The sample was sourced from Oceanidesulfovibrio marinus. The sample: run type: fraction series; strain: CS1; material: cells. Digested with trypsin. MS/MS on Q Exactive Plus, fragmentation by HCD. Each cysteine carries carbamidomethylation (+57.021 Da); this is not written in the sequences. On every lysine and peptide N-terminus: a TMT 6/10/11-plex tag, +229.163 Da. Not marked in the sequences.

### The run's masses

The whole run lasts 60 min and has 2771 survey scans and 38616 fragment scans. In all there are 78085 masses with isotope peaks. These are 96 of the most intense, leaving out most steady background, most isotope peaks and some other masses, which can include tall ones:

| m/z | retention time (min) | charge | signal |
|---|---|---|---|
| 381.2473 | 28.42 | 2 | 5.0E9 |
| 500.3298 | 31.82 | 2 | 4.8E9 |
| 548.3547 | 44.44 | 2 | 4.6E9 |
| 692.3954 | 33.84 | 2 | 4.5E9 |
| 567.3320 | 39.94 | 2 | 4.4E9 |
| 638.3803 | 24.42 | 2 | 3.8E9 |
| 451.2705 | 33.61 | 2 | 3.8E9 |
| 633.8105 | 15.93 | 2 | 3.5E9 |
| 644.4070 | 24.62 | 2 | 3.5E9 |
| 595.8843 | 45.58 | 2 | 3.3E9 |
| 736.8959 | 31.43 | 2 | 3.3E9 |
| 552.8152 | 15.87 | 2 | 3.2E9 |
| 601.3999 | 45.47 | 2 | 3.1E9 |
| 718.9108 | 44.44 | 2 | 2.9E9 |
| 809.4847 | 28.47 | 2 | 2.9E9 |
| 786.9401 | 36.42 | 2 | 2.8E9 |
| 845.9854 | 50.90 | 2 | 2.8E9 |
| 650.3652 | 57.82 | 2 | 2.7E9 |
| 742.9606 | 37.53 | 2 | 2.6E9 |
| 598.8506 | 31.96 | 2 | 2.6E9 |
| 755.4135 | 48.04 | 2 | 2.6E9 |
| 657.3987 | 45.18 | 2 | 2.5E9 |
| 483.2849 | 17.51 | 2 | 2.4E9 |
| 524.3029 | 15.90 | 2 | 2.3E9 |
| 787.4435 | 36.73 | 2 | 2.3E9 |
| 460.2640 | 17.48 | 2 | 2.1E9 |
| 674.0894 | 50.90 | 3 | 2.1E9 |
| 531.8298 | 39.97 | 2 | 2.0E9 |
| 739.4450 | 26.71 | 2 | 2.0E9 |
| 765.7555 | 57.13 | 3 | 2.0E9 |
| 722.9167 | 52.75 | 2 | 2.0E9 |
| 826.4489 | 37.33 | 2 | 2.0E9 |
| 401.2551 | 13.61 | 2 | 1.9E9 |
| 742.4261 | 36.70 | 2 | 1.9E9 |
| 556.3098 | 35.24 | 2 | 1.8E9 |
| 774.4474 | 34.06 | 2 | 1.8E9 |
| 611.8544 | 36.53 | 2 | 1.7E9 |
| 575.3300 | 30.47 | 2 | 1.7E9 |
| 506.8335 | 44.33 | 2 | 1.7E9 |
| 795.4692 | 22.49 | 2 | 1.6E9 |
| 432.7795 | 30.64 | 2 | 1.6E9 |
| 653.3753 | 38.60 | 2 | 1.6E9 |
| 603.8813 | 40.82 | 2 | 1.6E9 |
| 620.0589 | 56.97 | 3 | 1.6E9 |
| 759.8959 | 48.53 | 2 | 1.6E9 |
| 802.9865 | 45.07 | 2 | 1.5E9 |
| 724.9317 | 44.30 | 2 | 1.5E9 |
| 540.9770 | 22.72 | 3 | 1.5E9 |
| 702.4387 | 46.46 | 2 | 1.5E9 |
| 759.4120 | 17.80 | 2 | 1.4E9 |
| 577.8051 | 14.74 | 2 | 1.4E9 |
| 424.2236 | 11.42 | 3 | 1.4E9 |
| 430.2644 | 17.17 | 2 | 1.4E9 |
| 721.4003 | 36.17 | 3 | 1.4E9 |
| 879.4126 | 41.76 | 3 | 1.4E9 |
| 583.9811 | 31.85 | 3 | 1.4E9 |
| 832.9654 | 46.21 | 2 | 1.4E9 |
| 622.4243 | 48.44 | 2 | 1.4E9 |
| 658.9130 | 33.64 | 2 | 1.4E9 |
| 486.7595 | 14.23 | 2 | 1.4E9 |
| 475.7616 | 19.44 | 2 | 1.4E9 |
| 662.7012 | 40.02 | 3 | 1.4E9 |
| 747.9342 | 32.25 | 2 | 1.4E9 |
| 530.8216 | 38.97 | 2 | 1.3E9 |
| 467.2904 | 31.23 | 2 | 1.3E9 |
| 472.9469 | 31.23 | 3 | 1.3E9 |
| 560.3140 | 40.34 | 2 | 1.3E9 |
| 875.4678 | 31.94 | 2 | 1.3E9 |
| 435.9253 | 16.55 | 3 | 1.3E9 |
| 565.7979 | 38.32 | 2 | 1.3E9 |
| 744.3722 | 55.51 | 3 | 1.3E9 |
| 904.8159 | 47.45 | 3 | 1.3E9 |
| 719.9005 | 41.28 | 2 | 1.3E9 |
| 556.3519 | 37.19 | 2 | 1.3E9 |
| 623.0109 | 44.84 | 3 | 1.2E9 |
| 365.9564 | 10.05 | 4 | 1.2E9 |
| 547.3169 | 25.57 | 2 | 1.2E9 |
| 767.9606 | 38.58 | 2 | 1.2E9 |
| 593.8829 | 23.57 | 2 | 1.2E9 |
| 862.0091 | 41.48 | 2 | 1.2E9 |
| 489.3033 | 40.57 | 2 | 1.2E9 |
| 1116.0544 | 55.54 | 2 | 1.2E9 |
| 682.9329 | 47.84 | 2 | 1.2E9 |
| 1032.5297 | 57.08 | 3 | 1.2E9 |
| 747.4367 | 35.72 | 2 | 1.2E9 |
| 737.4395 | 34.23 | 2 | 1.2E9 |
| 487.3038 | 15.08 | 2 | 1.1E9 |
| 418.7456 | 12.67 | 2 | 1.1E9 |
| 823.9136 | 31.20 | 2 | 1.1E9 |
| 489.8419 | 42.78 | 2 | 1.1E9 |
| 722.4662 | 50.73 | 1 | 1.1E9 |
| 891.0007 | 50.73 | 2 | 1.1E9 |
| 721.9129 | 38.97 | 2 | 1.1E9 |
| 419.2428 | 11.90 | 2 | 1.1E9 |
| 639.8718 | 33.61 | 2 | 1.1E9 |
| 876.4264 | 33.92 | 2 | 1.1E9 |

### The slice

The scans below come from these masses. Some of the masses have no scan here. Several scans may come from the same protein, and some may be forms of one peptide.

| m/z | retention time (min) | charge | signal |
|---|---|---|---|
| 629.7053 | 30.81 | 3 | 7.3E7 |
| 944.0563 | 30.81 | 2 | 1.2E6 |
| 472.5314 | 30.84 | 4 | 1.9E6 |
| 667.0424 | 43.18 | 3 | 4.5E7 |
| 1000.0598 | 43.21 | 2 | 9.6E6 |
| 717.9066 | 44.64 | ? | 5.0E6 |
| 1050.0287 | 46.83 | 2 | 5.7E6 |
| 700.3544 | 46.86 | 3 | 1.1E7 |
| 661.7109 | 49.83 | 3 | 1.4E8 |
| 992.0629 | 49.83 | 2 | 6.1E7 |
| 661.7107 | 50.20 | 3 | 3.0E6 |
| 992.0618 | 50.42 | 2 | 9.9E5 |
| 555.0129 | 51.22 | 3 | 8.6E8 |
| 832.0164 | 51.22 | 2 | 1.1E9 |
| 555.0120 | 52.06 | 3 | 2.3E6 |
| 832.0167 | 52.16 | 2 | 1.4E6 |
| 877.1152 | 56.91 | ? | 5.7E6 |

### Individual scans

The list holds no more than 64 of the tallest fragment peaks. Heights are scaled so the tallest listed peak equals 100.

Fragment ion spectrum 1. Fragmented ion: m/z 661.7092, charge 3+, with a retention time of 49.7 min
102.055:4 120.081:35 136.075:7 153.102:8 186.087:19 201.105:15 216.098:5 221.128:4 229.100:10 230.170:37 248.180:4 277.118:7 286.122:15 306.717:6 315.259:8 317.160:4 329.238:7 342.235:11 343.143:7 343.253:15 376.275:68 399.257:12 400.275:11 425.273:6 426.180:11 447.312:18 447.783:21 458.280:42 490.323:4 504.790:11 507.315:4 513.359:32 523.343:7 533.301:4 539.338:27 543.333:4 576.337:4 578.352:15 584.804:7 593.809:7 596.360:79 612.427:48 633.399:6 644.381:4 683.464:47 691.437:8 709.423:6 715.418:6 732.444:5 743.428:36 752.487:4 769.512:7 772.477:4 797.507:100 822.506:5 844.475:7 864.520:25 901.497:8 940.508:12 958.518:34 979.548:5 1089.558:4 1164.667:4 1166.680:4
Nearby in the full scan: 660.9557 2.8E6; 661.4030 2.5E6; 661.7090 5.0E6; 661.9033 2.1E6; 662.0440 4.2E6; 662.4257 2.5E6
Potential peptides:
1. VALVANPMGGTFGYK - high
Explained peaks: {"F immonium": 120.081, "Y immonium": 136.075, "int(AN)": 186.087, "int(PM-CO)": 201.105, "int(GGT)": 216.098, "int(PM)": 229.100, "tag ion": 230.170, "int(PMG)": 286.122, "b1+": 329.238, "int(NPM)": 343.143, "y1+": 376.275, "b2+": 400.275, "b3+": 513.359, "y2+": 539.338, "y3-H2O+": 578.352, "y9-H2O++": 584.804, "y9++": 593.809, "y3+": 596.360, "b4+": 612.427, "b5+": 683.464, "y4+": 743.428, "a6+": 769.512, "b6+": 797.507, "y5+": 844.475, "y6+": 901.497, "y7-H2O+": 940.508, "y7+": 958.518, "y8+": 1089.558}

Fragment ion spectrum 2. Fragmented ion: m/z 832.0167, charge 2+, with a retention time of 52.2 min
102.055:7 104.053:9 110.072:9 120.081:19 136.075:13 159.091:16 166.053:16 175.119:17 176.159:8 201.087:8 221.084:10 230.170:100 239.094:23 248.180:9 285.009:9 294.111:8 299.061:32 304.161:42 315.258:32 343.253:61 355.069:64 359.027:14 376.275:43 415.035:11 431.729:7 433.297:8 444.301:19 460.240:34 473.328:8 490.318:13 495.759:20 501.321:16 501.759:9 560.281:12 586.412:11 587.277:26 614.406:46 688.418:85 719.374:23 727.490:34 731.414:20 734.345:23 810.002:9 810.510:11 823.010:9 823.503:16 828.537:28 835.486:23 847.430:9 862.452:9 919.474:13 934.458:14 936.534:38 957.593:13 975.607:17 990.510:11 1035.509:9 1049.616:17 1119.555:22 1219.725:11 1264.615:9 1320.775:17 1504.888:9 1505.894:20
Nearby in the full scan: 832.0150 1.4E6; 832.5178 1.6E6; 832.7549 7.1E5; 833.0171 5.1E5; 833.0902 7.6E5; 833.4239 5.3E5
Potential peptides:
1. ITGLITFPTNK - high
Explained peaks: {"F immonium": 120.081, "tag ion": 230.170, "a1+": 315.258, "b1+": 343.253, "y1+": 376.275, "b2+": 444.301, "a3+": 473.328, "y2+": 490.318, "b3+": 501.321, "a4+": 586.412, "b4+": 614.406, "y4+": 688.418, "b5+": 727.490, "parent-H2O++": 823.010, "parent-NH3++": 823.503, "b6+": 828.537, "y5+": 835.486, "y6+": 936.534, "b7-H2O+": 957.593, "b7+": 975.607, "y7+": 1049.616, "y9+": 1219.725, "y10+": 1320.775}

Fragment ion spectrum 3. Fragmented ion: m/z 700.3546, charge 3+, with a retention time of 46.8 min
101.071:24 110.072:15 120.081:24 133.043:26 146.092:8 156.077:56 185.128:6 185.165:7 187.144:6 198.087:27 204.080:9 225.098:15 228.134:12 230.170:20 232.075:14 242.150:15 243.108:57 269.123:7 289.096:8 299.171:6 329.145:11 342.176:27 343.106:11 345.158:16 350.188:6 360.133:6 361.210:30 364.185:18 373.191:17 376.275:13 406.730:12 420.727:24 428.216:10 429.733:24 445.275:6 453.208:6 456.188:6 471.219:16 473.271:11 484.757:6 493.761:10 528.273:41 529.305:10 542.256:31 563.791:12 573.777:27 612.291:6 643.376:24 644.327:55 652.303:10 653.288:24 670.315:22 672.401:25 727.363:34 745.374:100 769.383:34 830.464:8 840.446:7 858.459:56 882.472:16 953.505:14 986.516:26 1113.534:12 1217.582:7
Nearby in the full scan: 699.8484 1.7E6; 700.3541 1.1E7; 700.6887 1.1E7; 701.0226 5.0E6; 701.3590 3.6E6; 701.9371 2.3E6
Potential peptides:
1. MPADTLQCALVQAEVSH - high
Explained peaks: {"Q immonium": 101.071, "H immonium": 110.072, "C(cam) immonium": 133.043, "y1+": 156.077, "int(AL)": 185.128, "int(CA-CO)": 204.080, "y2-H2O+": 225.098, "int(VQ)": 228.134, "tag ion": 230.170, "int(CA)": 232.075, "int(LQ)": 242.150, "y2+": 243.108, "int(QC)": 289.096, "int(VQA)": 299.171, "int(QAE)": 329.145, "y3+": 342.176, "int(CAL)": 345.158, "int(QCA)": 360.133, "b1+": 361.210, "int(VQAE)": 428.216, "y4-H2O+": 453.208, "y4+": 471.219, "b3+": 529.305, "y5+": 542.256, "y11-H2O++": 612.291, "b4+": 644.327, "y6-H2O+": 652.303, "y6-NH3+": 653.288, "y6+": 670.315, "b5-H2O+": 727.363, "b5+": 745.374, "y7+": 769.383, "a6+": 830.464, "b6-H2O+": 840.446, "b6+": 858.459, "y8+": 882.472, "y9+": 953.505, "b7+": 986.516, "y10+": 1113.534, "b9+": 1217.582}

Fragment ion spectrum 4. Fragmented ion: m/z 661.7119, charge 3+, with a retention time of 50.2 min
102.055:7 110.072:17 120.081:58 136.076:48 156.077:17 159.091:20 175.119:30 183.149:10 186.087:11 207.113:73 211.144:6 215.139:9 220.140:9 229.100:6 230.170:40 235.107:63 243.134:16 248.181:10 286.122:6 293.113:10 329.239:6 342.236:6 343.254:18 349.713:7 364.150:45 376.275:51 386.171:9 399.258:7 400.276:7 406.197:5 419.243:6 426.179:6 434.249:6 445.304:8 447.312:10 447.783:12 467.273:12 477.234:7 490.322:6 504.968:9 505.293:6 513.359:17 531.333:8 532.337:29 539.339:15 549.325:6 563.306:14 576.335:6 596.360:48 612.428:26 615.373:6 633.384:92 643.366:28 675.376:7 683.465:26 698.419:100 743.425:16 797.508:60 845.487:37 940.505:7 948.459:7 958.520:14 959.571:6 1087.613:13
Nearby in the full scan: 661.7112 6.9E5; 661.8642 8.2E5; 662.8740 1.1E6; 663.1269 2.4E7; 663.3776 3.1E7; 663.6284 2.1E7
Same precursor as scan 1. The peaks in common include that scan's b4+, b5+, b6+, y1+, y2+, y3+, y4+ and y7+.
Potential peptides:
1. VALVANPMGGTFGYK - high
Explained peaks: {"F immonium": 120.081, "Y immonium": 136.076, "tag ion": 230.170, "int(PMG)": 286.122, "b1+": 329.239, "y1+": 376.275, "b2+": 400.276, "b3+": 513.359, "y2+": 539.339, "y3+": 596.360, "b4+": 612.428, "b5+": 683.465, "y4+": 743.425, "b6+": 797.508, "y7-H2O+": 940.505, "y7+": 958.520}

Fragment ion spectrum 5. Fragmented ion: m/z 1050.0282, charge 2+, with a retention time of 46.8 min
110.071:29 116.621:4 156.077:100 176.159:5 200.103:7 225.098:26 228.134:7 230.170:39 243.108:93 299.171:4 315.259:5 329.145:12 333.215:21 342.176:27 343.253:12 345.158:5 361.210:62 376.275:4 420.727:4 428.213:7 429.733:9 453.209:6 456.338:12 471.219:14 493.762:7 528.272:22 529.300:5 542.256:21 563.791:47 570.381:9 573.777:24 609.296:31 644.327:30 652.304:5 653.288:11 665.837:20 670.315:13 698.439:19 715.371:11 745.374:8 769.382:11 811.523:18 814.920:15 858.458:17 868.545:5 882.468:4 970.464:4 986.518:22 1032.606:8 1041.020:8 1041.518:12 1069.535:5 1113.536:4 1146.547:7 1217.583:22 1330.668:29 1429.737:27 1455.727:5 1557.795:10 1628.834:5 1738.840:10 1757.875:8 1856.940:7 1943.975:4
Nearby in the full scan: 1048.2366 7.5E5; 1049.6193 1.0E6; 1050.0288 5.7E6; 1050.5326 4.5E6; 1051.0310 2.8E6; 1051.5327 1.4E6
Same neutral mass as scan 3, at another charge and at about the same time. The peaks in common include that scan's y2+, y3+, y4+, y5+, y6+, y7+, y8+ and y10+.
Potential peptides:
1. MPADTLQCALVQAEVSH - high
Explained peaks: {"H immonium": 110.071, "y1+": 156.077, "int(QA)": 200.103, "y2-H2O+": 225.098, "int(VQ)": 228.134, "tag ion": 230.170, "y2+": 243.108, "int(VQA)": 299.171, "int(QAE)": 329.145, "a1+": 333.215, "y3+": 342.176, "int(CAL)": 345.158, "b1+": 361.210, "int(VQAE)": 428.213, "y4-H2O+": 453.209, "y4+": 471.219, "b3+": 529.300, "y5+": 542.256, "b4+": 644.327, "y6-H2O+": 652.304, "y6-NH3+": 653.288, "y6+": 670.315, "b5+": 745.374, "y7+": 769.382, "b6+": 858.458, "y8+": 882.468, "b7+": 986.518, "parent-H2O++": 1041.020, "parent-NH3++": 1041.518, "y10+": 1113.536, "b8+": 1146.547, "b9+": 1217.583, "b10+": 1330.668, "b11+": 1429.737, "y13+": 1455.727, "b12+": 1557.795, "b13+": 1628.834, "y16+": 1738.840, "b14+": 1757.875, "b15+": 1856.940, "b16+": 1943.975}

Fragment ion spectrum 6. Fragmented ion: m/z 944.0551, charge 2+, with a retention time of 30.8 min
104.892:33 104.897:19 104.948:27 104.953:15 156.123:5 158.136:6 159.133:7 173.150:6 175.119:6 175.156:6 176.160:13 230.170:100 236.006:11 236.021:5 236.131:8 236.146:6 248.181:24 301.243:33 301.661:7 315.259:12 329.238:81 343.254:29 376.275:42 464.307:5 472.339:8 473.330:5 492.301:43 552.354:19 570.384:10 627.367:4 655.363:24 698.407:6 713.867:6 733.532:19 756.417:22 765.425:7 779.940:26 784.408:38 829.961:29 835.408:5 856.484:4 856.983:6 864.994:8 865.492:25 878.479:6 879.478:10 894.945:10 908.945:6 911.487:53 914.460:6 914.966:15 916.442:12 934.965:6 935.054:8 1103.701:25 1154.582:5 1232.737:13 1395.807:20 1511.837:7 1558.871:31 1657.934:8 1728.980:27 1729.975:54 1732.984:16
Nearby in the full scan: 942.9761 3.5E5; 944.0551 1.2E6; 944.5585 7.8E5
Potential peptides:
1. VYYECPIKK - high
Explained peaks: {"tag ion": 230.170, "a1+": 301.243, "b1+": 329.238, "y1+": 376.275, "a2+": 464.307, "y4++": 472.339, "b2+": 492.301, "y5++": 552.354, "a3+": 627.367, "b3+": 655.363, "y7++": 698.407, "y2+": 733.532, "b8++": 756.417, "y8++": 779.940, "b4+": 784.408, "parent-H2O++": 935.054, "y5+": 1103.701, "b7+": 1154.582, "y6+": 1232.737, "y7+": 1395.807, "b8+": 1511.837, "y8+": 1558.871}

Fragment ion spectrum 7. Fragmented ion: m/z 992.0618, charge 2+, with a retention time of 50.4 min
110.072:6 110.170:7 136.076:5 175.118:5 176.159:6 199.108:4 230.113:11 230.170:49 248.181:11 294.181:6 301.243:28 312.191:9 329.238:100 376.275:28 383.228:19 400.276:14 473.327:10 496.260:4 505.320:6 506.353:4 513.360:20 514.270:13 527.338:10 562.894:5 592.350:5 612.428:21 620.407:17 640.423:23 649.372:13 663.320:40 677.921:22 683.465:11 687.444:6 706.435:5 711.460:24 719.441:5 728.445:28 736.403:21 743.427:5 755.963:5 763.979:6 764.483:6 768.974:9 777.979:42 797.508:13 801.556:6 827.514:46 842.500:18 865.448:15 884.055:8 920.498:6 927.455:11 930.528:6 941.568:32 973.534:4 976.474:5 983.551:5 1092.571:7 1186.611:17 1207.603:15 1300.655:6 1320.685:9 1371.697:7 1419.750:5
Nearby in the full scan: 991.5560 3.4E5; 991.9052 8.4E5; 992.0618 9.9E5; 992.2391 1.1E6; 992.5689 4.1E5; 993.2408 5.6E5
The same neutral mass as scan 1, at another charge. The peaks in common include scan 1's b1+, b2+, b3+, b4+, b5+, b6+, y1+ and y4+.
Potential peptides:
1. VALVANPMGGTFGYK - high
Explained peaks: {"Y immonium": 136.076, "tag ion": 230.170, "a1+": 301.243, "b1+": 329.238, "y1+": 376.275, "b2+": 400.276, "b3+": 513.360, "b4+": 612.428, "b5+": 683.465, "y4+": 743.427, "b6+": 797.508, "parent-NH3++": 983.551, "y9+": 1186.611, "y10+": 1300.655, "y11+": 1371.697}
Further peaks fit a co-eluting peptide: TLKPLLDDTVVIDVQESGSEK (3+, m/z 991.91): y2+ 505.320, y3+ 592.350, y4+ 649.372, y5+ 736.403, b3+ 801.556, y6+ 865.448, y8+ 1092.571, y9+ 1207.603, y10+ 1320.685, y11+ 1419.750

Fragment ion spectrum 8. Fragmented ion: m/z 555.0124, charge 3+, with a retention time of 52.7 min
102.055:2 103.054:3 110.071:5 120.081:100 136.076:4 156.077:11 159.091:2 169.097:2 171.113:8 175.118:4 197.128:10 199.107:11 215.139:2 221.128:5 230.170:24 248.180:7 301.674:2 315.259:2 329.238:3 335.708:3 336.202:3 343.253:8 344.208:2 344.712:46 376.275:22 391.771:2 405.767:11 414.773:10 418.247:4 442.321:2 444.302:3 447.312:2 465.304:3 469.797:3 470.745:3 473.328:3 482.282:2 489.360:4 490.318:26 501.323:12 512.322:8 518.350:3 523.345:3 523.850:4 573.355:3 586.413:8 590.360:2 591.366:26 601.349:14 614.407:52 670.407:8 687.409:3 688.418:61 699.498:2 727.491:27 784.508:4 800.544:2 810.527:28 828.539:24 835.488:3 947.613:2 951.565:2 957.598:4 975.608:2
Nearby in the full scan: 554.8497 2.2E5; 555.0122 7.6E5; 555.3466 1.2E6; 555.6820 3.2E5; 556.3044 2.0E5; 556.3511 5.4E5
Same neutral mass as scan 2, in a different charge state and at about the same time. Recurring here: scan 2's b4+, b5+, b6+, b7+, y1+, y2+, y4+ and y5+.
Potential peptides:
1. ITGLITFPTNK - high
Explained peaks: {"F immonium": 120.081, "int(GL)": 171.113, "int(IT-H2O)": 197.128, "int(PT)": 199.107, "int(IT)": 215.139, "tag ion": 230.170, "a1+": 315.259, "y4-H2O++": 335.708, "y4-NH3++": 336.202, "b1+": 343.253, "y4++": 344.712, "y1+": 376.275, "y5++": 418.247, "b2+": 444.302, "a3+": 473.328, "y2+": 490.318, "b3+": 501.323, "y3-H2O+": 573.355, "a4+": 586.413, "y3+": 591.366, "b4+": 614.407, "y4-H2O+": 670.407, "y4+": 688.418, "a5+": 699.498, "b5+": 727.491, "a6+": 800.544, "b6-H2O+": 810.527, "b6+": 828.539, "y5+": 835.488, "a7+": 947.613, "b7-H2O+": 957.598, "b7+": 975.608}

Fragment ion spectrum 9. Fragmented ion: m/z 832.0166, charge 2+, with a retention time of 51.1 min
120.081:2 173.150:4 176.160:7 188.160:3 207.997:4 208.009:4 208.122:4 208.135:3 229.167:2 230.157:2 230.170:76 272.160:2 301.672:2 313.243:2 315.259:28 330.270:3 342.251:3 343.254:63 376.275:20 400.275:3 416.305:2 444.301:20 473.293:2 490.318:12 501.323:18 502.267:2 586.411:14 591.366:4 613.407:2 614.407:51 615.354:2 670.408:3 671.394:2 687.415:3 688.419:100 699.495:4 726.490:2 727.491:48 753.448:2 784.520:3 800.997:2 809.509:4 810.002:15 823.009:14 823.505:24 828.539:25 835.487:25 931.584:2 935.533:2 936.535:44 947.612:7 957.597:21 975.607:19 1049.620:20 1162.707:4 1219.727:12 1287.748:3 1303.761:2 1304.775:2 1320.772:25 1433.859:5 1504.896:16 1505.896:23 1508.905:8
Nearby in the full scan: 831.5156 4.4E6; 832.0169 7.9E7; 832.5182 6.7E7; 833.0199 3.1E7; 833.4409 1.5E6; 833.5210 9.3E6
Same precursor as scan 2. The peaks in common include that scan's y1+, y2+, y4+, y5+, y6+, y7+, y9+ and y10+.
Potential peptides:
1. ITGLITFPTNK - high
Explained peaks: {"F immonium": 120.081, "tag ion": 230.170, "int(TGL)": 272.160, "a1+": 315.259, "b1+": 343.254, "y1+": 376.275, "a2+": 416.305, "b2+": 444.301, "y2-NH3+": 473.293, "y2+": 490.318, "b3+": 501.323, "a4+": 586.411, "y3+": 591.366, "b4+": 614.407, "y4-H2O+": 670.408, "y4-NH3+": 671.394, "y4+": 688.419, "a5+": 699.495, "b5+": 727.491, "parent-H2O++": 823.009, "parent-NH3++": 823.505, "b6+": 828.539, "y5+": 835.487, "y6+": 936.535, "a7+": 947.612, "b7-H2O+": 957.597, "b7+": 975.607, "y7+": 1049.620, "y8+": 1162.707, "y9+": 1219.727, "b10+": 1287.748, "y10+": 1320.772}

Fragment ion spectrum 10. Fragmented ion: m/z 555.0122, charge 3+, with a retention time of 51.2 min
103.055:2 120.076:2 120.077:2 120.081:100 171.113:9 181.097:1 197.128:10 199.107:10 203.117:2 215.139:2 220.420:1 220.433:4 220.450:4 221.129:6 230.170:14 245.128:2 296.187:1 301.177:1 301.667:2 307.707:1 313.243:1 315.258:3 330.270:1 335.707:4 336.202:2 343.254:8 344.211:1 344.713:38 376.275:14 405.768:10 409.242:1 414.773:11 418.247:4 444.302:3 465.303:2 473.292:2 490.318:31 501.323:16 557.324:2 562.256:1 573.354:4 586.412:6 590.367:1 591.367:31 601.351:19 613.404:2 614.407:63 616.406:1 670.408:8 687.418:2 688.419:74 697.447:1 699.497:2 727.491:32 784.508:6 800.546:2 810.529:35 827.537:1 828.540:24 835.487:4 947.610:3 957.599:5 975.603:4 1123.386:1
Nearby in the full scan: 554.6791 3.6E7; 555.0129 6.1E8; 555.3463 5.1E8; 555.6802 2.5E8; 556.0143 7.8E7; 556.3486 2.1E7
The same precursor as scan 8. Shared peaks include that scan's b7+, y1+, y2+, y3+, y4+, y4++, y5+ and y5++.
Potential peptides:
1. ITGLITFPTNK - high
Explained peaks: {"F immonium": 120.081, "int(GL)": 171.113, "int(PT-H2O)": 181.097, "int(IT-H2O)": 197.128, "int(PT)": 199.107, "int(IT)": 215.139, "tag ion": 230.170, "int(FP)": 245.128, "y3++": 296.187, "a1+": 315.258, "y4-H2O++": 335.707, "y4-NH3++": 336.202, "b1+": 343.254, "y4++": 344.713, "y1+": 376.275, "y5-H2O++": 409.242, "y5++": 418.247, "b2+": 444.302, "y2-NH3+": 473.292, "y2+": 490.318, "b3+": 501.323, "y3-H2O+": 573.354, "a4+": 586.412, "y3+": 591.367, "b4+": 614.407, "y4-H2O+": 670.408, "y4+": 688.419, "a5+": 699.497, "b5+": 727.491, "a6+": 800.546, "b6-H2O+": 810.529, "b6+": 828.540, "y5+": 835.487, "a7+": 947.610, "b7-H2O+": 957.599, "b7+": 975.603}

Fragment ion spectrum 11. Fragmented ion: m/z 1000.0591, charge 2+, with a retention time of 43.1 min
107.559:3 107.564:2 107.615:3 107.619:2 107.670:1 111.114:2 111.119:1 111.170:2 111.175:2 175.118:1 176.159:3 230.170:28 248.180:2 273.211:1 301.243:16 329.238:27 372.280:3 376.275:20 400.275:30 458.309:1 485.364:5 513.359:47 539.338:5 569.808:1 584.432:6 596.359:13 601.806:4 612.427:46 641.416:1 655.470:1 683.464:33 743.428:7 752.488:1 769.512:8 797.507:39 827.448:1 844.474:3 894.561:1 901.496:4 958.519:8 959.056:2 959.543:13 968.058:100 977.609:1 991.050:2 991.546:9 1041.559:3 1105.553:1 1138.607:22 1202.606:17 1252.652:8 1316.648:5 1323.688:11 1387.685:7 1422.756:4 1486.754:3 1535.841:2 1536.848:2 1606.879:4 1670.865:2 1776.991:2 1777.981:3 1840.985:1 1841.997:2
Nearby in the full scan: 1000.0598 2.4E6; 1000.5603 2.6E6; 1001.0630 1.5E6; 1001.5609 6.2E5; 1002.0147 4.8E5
Against scan 4, the neutral mass is about 15.99 Da heavier. Shared peaks include scan 4's b4+, b5+, b6+, y1+, y2+, y3+, y4+ and y7+.
Potential peptides:
1. VALVANPM[+15.9949]GGTFGYK - high
Explained peaks: {"tag ion": 230.170, "a1+": 301.243, "b1+": 329.238, "a2+": 372.280, "y1+": 376.275, "b2+": 400.275, "a3+": 485.364, "b3+": 513.359, "y2+": 539.338, "y9-CH4SO++": 569.808, "a4+": 584.432, "y3+": 596.359, "y9++": 601.806, "b4+": 612.427, "a5+": 655.470, "b5+": 683.464, "y4+": 743.428, "a6+": 769.512, "b6+": 797.507, "y5-NH3+": 827.448, "y5+": 844.474, "b7+": 894.561, "y6+": 901.496, "y7+": 958.519, "parent-CH4SO++": 968.058, "parent-H2O++": 991.050, "parent-NH3++": 991.546, "y8-CH4SO+": 1041.559, "y8+": 1105.553, "b10-NH3+": 1138.607, "y9+": 1202.606, "y10-CH4SO+": 1252.652, "y10+": 1316.648, "y11-CH4SO+": 1323.688, "y11+": 1387.685, "y12-CH4SO+": 1422.756, "y12+": 1486.754, "y13-CH4SO+": 1535.841, "y13-CH4SO+ 13C": 1536.848, "y14-CH4SO+": 1606.879, "y14+": 1670.865}

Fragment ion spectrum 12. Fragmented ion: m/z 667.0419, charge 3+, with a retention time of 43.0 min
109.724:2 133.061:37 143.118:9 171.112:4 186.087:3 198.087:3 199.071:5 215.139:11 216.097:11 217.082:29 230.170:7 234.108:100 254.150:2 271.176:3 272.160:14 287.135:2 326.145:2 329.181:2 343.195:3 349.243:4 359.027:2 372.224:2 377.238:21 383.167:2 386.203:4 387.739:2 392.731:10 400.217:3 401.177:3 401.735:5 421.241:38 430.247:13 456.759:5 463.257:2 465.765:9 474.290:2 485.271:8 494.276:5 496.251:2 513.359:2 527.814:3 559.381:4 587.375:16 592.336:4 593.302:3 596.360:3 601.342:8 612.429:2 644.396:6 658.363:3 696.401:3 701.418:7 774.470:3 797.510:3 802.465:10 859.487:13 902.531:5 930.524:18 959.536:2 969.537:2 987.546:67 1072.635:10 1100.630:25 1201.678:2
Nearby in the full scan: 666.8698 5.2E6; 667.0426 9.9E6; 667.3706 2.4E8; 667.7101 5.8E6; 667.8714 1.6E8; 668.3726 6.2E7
Same neutral mass as scan 11, in a different charge state and at about the same time. Shared peaks include scan 11's b3+, b4+, b6+ and y3+.
Potential peptides:
1. VALVANPM[+15.9949]GGTFGYK - fairly high
Explained peaks: {"tag ion": 230.170, "y4++": 372.224, "b3+": 513.359, "y9-NH3++": 593.302, "y3+": 596.360, "b4+": 612.429, "b6+": 797.510}

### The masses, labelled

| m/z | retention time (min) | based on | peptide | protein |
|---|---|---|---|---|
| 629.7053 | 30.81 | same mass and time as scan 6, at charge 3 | VYYECPIKK | 2Fe-2S iron-sulfur cluster binding domain-containing protein (A0ABX6NH41) |
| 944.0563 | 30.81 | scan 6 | VYYECPIKK | 2Fe-2S iron-sulfur cluster binding domain-containing protein (A0ABX6NH41) |
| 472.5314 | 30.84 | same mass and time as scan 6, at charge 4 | VYYECPIKK | 2Fe-2S iron-sulfur cluster binding domain-containing protein (A0ABX6NH41) |
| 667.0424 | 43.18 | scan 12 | VALVANPM[+15.9949]GGTFGYK | 2Fe-2S iron-sulfur cluster binding domain-containing protein (A0ABX6NH41) |
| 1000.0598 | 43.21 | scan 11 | VALVANPM[+15.9949]GGTFGYK | 2Fe-2S iron-sulfur cluster binding domain-containing protein (A0ABX6NH41) |
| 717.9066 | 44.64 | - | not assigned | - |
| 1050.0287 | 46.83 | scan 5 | MPADTLQCALVQAEVSH | 2Fe-2S iron-sulfur cluster binding domain-containing protein (A0ABX6NH41) |
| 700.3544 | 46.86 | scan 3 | MPADTLQCALVQAEVSH | 2Fe-2S iron-sulfur cluster binding domain-containing protein (A0ABX6NH41) |
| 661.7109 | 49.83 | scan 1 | VALVANPMGGTFGYK | 2Fe-2S iron-sulfur cluster binding domain-containing protein (A0ABX6NH41) |
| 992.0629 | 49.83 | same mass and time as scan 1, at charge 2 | VALVANPMGGTFGYK | 2Fe-2S iron-sulfur cluster binding domain-containing protein (A0ABX6NH41) |
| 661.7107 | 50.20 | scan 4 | VALVANPMGGTFGYK | 2Fe-2S iron-sulfur cluster binding domain-containing protein (A0ABX6NH41) |
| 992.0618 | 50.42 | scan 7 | VALVANPMGGTFGYK | 2Fe-2S iron-sulfur cluster binding domain-containing protein (A0ABX6NH41) |
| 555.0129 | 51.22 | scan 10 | ITGLITFPTNK | 2Fe-2S iron-sulfur cluster binding domain-containing protein (A0ABX6NH41) |
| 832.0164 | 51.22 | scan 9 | ITGLITFPTNK | 2Fe-2S iron-sulfur cluster binding domain-containing protein (A0ABX6NH41) |
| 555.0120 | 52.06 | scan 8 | ITGLITFPTNK | 2Fe-2S iron-sulfur cluster binding domain-containing protein (A0ABX6NH41) |
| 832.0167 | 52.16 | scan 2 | ITGLITFPTNK | 2Fe-2S iron-sulfur cluster binding domain-containing protein (A0ABX6NH41) |
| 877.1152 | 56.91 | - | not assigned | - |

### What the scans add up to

- Scans 1, 2, 3, 4, 5, 6, 7, 8, 9, 10, 11 and 12: 4 peptides of 2Fe-2S iron-sulfur cluster binding domain-containing protein (E8L03_11880, A0ABX6NH41). These scans cover residues 203-219, 251-261, 331-339 and 410-424 of its 907 residues.